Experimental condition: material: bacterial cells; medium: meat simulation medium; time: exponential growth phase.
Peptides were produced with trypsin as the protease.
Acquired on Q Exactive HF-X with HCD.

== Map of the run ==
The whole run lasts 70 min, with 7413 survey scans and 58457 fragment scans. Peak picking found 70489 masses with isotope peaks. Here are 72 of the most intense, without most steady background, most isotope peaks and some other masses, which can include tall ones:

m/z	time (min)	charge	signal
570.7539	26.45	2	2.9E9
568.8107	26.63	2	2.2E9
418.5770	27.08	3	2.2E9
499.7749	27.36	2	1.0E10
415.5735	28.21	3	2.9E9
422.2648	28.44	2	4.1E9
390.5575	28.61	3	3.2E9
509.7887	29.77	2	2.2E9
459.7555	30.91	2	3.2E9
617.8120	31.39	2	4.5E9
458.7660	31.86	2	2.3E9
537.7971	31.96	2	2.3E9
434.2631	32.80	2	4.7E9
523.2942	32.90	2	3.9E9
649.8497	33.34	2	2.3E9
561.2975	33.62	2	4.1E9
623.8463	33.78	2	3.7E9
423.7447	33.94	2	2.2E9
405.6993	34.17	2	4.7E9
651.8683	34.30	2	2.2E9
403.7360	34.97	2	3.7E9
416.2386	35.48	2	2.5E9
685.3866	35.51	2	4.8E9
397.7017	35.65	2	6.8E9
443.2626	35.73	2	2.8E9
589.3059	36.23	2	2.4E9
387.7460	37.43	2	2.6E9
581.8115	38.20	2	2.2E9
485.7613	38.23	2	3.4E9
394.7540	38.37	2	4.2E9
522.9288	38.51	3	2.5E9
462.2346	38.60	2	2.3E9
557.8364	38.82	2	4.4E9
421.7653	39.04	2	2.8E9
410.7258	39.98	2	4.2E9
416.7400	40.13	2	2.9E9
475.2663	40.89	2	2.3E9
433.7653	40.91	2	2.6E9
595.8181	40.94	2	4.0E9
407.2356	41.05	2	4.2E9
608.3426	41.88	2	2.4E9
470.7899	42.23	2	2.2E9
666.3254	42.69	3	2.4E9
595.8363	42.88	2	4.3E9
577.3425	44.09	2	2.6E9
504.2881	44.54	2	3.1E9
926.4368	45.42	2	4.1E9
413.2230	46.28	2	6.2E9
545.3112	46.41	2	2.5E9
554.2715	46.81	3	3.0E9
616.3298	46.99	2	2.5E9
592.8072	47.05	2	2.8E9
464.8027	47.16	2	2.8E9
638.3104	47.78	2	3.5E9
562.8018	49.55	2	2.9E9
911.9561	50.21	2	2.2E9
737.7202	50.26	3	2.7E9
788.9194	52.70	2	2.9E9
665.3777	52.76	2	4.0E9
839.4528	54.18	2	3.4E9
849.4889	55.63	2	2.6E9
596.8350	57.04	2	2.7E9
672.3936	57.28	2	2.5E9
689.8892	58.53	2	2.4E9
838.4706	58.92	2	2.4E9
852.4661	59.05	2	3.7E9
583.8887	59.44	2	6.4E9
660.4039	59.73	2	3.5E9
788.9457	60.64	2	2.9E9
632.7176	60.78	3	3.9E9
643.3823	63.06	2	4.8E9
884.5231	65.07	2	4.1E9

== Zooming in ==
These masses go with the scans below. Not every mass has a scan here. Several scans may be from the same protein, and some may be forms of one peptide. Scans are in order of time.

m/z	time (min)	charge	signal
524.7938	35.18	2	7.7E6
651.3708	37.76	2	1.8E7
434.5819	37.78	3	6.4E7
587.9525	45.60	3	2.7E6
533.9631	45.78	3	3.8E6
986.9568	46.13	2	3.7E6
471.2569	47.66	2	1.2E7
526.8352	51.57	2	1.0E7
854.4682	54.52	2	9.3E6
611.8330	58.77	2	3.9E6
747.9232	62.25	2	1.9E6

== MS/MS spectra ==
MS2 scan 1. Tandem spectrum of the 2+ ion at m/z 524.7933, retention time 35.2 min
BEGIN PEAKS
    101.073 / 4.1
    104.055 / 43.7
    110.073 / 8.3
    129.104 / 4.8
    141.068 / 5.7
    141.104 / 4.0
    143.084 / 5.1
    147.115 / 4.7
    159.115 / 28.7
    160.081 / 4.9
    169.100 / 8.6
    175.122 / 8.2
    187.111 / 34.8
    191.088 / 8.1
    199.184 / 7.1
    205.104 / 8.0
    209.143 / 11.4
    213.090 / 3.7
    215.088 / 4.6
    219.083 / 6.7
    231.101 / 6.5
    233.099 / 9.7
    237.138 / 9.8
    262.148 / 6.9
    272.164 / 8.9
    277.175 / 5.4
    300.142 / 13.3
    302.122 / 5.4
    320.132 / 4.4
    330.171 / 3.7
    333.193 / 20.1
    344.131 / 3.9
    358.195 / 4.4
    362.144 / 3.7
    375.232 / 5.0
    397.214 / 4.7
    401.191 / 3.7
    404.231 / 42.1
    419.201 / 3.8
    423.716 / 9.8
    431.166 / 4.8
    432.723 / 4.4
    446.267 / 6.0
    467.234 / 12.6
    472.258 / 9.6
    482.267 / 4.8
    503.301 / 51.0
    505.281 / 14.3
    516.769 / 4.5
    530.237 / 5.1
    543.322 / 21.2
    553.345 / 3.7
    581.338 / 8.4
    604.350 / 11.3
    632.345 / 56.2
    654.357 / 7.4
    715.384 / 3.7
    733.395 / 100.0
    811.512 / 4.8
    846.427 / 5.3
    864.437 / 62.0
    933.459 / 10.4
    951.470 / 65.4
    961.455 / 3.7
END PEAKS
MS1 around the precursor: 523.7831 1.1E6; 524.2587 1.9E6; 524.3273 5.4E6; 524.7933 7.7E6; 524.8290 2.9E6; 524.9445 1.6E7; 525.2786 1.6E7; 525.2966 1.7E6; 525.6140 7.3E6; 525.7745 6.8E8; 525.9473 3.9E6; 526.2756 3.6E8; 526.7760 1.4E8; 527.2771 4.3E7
Possible identities:
- ETTIVGVSSR	fairly high
Labelled peaks: 175.12 -> y1, 213.09 -> b2-H2O, 231.10 -> b2, 505.28 -> y5, 604.35 -> y6
Likely interfering peptide: VSMTEVAGTR [z=2] - 187.11 -> b2, 333.19 -> y3, 404.23 -> y4, 419.20 -> b4, 503.30 -> y5, 632.35 -> y6, 733.40 -> y7, 864.44 -> y8, 951.47 -> y9

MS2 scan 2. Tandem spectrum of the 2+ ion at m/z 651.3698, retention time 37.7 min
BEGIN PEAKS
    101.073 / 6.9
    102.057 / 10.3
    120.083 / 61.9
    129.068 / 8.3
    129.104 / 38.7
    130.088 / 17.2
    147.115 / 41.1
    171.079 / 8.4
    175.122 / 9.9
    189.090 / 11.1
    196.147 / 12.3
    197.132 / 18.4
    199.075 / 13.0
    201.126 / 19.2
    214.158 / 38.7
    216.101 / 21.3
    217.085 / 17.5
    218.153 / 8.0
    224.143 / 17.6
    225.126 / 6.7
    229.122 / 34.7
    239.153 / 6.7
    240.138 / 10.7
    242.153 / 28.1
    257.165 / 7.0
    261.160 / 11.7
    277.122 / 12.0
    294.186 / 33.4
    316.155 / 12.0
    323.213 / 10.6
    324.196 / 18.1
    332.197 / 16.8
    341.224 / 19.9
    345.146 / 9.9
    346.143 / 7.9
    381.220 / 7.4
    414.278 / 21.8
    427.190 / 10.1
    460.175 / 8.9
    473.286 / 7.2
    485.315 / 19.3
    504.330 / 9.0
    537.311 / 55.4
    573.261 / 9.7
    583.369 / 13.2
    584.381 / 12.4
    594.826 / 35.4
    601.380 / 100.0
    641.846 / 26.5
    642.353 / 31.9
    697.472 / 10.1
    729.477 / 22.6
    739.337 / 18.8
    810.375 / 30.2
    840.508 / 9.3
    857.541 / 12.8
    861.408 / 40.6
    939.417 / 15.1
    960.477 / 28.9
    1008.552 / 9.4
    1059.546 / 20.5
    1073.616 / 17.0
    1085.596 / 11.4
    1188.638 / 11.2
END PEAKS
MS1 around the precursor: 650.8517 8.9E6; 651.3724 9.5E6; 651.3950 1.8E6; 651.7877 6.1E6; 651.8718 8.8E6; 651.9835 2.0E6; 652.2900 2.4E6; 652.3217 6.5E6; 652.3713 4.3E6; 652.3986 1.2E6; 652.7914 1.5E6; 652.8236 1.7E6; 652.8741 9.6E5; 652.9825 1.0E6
Possible identities:
- IDSEQKPPLFK	high
Labelled peaks: 101.07 -> imm Q, 102.06 -> imm E, 120.08 -> imm F, 129.10 -> y1-H2O, 130.09 -> y1-NH3, 147.12 -> y1, 189.09 -> int. SE-CO, 199.08 -> int. SE-H2O, 201.13 -> a2, 217.09 -> int. SE, 229.12 -> b2, 257.17 -> int. QK, 294.19 -> y2, 316.16 -> b3, 323.21 -> int. KPP, 345.15 -> int. SEQ, 427.19 -> b4-H2O, 460.18 -> int. DSEQ, 504.33 -> y4, 537.31 -> y9++, 573.26 -> b5, 594.83 -> y10++, 601.38 -> y5, 729.48 -> y6, 840.51 -> y7-NH3, 857.54 -> y7, 1008.55 -> b9, 1073.62 -> y9, 1188.64 -> y10
Likely interfering peptide: TNSNGEIVAPVAK [z=2] - 216.10 -> b2, 218.15 -> y2, 414.28 -> y4, 485.32 -> y5, 584.38 -> y6, 697.47 -> y7

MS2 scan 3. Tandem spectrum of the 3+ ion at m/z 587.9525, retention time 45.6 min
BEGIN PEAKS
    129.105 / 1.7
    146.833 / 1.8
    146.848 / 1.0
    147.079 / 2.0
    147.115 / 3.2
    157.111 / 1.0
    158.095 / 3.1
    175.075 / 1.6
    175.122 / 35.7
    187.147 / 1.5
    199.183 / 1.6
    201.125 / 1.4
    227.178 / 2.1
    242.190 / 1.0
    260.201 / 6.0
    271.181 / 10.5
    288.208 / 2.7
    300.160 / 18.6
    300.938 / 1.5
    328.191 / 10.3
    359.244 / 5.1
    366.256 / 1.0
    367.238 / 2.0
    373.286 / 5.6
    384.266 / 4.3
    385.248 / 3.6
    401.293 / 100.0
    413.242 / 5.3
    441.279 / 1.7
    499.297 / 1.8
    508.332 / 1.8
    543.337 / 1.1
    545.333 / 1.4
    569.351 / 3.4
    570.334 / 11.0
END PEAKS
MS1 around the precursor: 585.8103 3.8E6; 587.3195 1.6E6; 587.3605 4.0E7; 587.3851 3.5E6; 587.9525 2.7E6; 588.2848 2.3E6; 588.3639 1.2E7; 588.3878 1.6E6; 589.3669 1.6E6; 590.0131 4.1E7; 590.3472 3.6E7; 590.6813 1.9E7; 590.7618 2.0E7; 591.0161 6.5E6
Possible identities:
- SSADITEQDWTLMHK	low
Labelled peaks: 147.08 -> a2, 147.12 -> y1

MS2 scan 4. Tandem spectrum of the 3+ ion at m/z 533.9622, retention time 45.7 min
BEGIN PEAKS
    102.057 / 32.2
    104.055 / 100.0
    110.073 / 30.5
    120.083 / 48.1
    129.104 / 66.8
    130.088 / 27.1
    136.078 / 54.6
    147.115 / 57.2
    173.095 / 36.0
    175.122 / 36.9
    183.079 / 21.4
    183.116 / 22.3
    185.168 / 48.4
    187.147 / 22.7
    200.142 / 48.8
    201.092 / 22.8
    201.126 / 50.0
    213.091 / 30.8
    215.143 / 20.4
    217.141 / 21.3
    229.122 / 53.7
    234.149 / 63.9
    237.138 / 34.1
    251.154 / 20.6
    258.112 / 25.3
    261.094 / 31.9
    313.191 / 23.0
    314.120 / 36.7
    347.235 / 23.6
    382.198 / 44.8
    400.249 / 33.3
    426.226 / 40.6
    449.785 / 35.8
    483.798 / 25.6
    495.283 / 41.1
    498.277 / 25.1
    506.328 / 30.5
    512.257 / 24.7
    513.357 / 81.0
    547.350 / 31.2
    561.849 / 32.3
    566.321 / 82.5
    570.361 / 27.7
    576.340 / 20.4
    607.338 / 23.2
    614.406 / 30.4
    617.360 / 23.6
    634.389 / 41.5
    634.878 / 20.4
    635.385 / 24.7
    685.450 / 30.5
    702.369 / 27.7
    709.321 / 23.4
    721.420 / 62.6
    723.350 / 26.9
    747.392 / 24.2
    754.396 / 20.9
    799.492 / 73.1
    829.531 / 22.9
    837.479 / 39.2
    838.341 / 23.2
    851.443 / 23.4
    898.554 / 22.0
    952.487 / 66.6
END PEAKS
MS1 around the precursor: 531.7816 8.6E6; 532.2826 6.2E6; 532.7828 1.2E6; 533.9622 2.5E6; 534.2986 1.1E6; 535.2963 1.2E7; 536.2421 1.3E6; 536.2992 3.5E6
Possible identities:
- EAMEQLVNATPLKR	high
Labelled peaks: 102.06 -> a1, 104.06 -> imm M, 173.10 -> a2, 175.12 -> y1, 183.08 -> b2-H2O, 200.14 -> y3-NH3++, 201.09 -> b2, 314.12 -> b3-H2O, 400.25 -> y7++, 449.79 -> y8++, 506.33 -> y9++, 513.36 -> y4, 561.85 -> y10-NH3++, 570.36 -> y10++, 614.41 -> y5, 634.88 -> y11++, 635.39 -> y11++ isotope, 685.45 -> y6, 799.49 -> y7, 898.55 -> y8

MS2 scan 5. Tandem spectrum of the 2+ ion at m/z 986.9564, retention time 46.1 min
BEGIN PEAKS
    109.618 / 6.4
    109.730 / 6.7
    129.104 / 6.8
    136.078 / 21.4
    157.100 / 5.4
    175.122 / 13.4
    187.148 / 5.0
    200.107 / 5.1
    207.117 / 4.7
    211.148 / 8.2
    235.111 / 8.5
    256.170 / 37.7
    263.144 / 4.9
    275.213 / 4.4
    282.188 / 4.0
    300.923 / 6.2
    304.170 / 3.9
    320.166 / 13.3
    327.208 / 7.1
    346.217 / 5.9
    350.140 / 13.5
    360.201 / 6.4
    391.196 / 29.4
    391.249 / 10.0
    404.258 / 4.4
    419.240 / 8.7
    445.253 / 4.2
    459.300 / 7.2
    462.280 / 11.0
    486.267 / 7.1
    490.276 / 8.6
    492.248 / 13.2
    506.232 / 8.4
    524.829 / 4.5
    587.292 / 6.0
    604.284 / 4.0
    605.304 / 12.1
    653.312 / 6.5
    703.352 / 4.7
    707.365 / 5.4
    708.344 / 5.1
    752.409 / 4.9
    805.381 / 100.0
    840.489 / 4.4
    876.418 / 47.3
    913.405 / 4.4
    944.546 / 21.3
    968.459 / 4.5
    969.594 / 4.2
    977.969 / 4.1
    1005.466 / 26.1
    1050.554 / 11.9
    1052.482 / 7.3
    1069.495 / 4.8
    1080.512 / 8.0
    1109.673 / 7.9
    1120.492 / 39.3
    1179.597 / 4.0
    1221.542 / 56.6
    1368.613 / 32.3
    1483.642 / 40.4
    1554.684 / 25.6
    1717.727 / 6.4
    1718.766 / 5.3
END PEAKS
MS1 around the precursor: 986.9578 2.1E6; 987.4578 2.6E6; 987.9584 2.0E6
Possible identities:
- VGVYADFTDEAPSETSER	high
Labelled peaks: 129.10 -> a2, 136.08 -> imm Y, 157.10 -> b2, 175.12 -> y1, 207.12 -> int. YA-CO, 235.11 -> int. YA, 256.17 -> b3, 263.14 -> int. VY, 304.17 -> y2, 320.17 -> int. GVY, 350.14 -> int. YAD, 391.20 -> y3, 419.24 -> b4, 462.28 -> a5, 490.28 -> b5, 492.25 -> y4, 587.29 -> b6-H2O, 605.30 -> b6, 805.38 -> y7, 876.42 -> y8, 968.46 -> b9, 1005.47 -> y9, 1120.49 -> y10, 1221.54 -> y11, 1368.61 -> y12, 1483.64 -> y13, 1554.68 -> y14

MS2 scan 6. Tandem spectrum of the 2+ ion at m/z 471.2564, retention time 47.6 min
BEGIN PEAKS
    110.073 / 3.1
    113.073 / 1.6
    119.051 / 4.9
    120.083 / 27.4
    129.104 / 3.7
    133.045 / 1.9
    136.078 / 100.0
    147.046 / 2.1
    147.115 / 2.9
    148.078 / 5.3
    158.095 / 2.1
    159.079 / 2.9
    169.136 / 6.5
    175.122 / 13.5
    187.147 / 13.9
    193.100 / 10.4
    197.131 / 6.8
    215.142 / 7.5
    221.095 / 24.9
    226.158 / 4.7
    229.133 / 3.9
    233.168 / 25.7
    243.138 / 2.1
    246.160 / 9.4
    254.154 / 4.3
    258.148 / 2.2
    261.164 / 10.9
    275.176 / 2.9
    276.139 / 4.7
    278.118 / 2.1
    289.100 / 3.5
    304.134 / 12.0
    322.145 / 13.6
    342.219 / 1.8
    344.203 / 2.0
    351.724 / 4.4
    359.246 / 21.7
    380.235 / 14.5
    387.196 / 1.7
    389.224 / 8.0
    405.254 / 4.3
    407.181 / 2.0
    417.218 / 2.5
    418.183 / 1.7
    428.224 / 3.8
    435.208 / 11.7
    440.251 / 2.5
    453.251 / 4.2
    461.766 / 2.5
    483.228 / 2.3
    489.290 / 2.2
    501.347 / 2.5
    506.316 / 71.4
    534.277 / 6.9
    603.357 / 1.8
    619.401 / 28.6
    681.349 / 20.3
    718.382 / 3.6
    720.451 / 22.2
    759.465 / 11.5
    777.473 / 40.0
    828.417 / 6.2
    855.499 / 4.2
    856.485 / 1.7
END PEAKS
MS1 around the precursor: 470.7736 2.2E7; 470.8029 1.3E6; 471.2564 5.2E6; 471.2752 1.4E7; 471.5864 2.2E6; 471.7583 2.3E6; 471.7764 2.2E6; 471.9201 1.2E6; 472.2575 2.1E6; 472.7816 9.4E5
Possible identities:
- LFFVC[+57.0215]QK	high
Labelled peaks: 120.08 -> imm F, 129.10 -> y1-H2O, 133.05 -> imm C(cam), 147.12 -> y1, 233.17 -> a2, 258.15 -> y2-NH3, 261.16 -> b2, 275.18 -> y2, 380.24 -> a3, 407.18 -> int. FVC[+57.0215], 418.18 -> y3-NH3, 435.21 -> y3, 489.29 -> b4-H2O, 534.28 -> y4, 681.35 -> y5, 828.42 -> y6
Likely interfering peptide: YGTLFIAR [z=2] - 175.12 -> y1, 221.10 -> b2, 246.16 -> y2, 322.15 -> b3, 359.25 -> y3, 506.32 -> y4, 619.40 -> y5, 720.45 -> y6, 777.47 -> y7

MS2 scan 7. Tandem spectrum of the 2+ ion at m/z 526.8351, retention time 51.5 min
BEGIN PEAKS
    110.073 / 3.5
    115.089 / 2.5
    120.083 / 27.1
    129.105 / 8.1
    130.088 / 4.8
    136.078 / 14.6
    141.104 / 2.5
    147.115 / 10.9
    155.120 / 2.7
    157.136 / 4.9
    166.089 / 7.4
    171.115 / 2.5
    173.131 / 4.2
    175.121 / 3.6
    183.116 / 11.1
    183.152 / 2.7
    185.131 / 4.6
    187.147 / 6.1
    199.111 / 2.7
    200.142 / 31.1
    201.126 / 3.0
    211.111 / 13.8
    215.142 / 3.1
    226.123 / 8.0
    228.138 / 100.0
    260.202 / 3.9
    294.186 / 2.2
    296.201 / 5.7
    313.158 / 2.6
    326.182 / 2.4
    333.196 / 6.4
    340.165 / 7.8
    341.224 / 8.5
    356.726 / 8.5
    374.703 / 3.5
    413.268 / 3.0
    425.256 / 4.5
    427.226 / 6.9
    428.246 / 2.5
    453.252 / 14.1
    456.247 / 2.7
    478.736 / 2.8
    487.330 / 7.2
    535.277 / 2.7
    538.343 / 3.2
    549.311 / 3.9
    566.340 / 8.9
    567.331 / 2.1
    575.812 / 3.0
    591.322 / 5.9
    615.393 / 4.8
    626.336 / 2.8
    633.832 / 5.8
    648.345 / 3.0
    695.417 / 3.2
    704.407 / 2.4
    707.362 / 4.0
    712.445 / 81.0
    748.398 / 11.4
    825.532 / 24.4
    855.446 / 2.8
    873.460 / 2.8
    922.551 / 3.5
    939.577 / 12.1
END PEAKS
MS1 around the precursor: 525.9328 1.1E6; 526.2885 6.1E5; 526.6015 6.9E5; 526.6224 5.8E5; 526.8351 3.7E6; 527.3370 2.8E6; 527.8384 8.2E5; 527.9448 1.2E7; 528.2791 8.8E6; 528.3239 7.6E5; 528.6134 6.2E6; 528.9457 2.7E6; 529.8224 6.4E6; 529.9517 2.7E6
Possible identities:
- INLPQNLLK	high
Labelled peaks: 129.11 -> y1-H2O, 130.09 -> y1-NH3, 147.12 -> y1, 200.14 -> a2, 211.11 -> b2-NH3, 226.12 -> int. PQ, 228.14 -> b2, 260.20 -> y2, 340.17 -> int. PQN, 341.22 -> b3, 356.73 -> y6++, 413.27 -> y7++, 453.25 -> int. NLPQ, 487.33 -> y4, 538.34 -> a5, 549.31 -> b5-NH3, 566.34 -> b5, 615.39 -> y5, 695.42 -> y6-NH3, 712.45 -> y6, 825.53 -> y7, 922.55 -> y8-NH3, 939.58 -> y8

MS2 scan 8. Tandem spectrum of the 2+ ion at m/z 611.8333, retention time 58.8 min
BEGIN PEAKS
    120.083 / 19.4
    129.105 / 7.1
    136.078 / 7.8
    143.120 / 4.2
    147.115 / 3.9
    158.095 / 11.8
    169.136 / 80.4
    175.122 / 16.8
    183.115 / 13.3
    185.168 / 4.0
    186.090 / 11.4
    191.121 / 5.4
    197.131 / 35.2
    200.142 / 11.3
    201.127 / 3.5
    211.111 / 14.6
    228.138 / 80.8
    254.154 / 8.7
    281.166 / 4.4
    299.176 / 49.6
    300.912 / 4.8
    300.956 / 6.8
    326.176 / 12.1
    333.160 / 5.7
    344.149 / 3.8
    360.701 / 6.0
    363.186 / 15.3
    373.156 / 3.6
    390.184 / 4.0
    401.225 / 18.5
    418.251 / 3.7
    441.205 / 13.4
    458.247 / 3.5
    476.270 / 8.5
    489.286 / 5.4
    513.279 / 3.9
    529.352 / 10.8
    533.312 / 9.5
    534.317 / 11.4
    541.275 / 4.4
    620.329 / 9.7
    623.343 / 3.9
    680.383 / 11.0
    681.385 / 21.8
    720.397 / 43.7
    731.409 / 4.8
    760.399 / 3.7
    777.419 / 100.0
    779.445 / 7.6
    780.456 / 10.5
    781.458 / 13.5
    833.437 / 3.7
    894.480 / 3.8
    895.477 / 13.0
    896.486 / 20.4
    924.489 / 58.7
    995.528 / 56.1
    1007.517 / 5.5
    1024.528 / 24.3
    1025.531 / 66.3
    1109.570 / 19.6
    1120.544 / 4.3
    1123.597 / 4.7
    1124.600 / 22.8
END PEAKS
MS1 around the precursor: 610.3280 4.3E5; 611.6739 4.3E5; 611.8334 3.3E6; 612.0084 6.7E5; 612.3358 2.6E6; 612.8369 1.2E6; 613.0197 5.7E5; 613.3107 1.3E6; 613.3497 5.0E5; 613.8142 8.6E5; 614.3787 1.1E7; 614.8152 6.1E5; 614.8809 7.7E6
Possible identities:
- INAFGPFLGMR	high
Labelled peaks: 120.08 -> imm F, 158.10 -> y1-NH3, 175.12 -> y1, 186.09 -> int. NA, 200.14 -> a2, 211.11 -> b2-NH3, 228.14 -> b2, 281.17 -> b3-H2O, 299.18 -> b3, 333.16 -> int. NAF, 360.70 -> y6++, 363.19 -> y3, 390.18 -> int. NAFG, 476.27 -> y4, 623.34 -> y5, 720.40 -> y6, 760.40 -> y7-NH3, 777.42 -> y7, 924.49 -> y8, 995.53 -> y9, 1109.57 -> y10

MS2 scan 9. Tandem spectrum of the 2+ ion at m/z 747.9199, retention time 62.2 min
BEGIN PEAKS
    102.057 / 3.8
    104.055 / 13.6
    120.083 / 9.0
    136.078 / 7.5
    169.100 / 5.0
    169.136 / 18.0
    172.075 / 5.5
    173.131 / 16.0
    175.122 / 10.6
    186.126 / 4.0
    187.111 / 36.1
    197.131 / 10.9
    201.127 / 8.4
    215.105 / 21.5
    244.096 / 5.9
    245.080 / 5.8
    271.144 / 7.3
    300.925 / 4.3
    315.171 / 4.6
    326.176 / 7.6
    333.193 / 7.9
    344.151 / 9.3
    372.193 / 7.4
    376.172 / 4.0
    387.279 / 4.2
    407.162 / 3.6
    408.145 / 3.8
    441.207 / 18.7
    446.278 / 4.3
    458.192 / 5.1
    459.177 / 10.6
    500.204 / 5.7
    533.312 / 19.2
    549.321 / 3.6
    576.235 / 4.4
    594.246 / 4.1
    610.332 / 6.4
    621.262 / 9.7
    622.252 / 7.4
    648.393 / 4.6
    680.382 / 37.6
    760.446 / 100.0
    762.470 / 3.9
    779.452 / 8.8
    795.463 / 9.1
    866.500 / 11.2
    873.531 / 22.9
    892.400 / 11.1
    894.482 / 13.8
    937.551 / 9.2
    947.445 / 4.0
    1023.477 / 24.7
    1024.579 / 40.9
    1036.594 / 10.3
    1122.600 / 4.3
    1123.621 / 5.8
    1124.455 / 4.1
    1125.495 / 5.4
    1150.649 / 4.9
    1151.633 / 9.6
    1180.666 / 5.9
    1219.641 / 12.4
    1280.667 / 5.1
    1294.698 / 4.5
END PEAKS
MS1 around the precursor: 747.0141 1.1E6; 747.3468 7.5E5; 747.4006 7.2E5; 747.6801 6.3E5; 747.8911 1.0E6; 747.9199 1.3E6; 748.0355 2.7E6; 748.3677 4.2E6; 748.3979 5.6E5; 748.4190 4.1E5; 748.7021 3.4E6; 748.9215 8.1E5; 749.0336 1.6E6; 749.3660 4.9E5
Possible identities:
- SINGVSAAFVNIFR	fairly high
Labelled peaks: 120.08 -> imm F, 173.13 -> a2, 175.12 -> y1, 201.13 -> b2, 315.17 -> b3, 372.19 -> b4, 549.32 -> y4, 648.39 -> y5, 795.46 -> y6, 866.50 -> y7, 1024.58 -> y9, 1180.67 -> y11, 1294.70 -> y12
Likely interfering peptide: DVENYIPFEVLR [z=2] - 215.11 -> b2, 344.15 -> b3, 387.28 -> y3, 458.19 -> b4, 621.26 -> b5, 760.45 -> y6, 873.53 -> y7, 1036.59 -> y8, 1150.65 -> y9

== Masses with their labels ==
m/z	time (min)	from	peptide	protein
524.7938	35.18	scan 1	ETTIVGVSSR	mraZ
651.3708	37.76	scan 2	IDSEQKPPLFK	oppD
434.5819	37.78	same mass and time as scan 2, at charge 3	IDSEQKPPLFK	oppD
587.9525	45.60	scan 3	SSADITEQDWTLMHK (uncertain)	Putative oxidoreductase (A0A2X0QAS7), if the peptide is right
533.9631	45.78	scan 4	EAMEQLVNATPLKR	Putative oxidoreductase (A0A2X0QAS7)
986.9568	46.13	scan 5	VGVYADFTDEAPSETSER	yqeM
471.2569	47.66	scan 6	LFFVC[+57.0215]QK	yqeM
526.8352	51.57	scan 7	INLPQNLLK	mraZ
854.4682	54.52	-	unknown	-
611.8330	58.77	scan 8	INAFGPFLGMR	Putative oxidoreductase (A0A2X0QAS7)
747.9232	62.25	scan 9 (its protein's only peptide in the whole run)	SINGVSAAFVNIFR	ABC transporter permease (A0A1D2LEM2) (rests on one peptide)

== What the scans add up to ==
- Scans 1 and 7: 2 peptides of Transcriptional regulator MraZ (mraZ, A0A1D2K4J8). These scans cover residues 87-95 and 102-111 of its 143 residues.
- Scans 4 and 8: 2 peptides of Putative oxidoreductase (BTBSAS_10006, A0A2X0QAS7). These scans cover residues 114-124 and 201-214 of its 250 residues. Scan 3 may belong here too.
- Scans 5 and 6: 2 peptides of Class I SAM-dependent methyltransferase (yqeM, A0A1D2LZ68). These scans cover residues 220-244 of its 244 residues.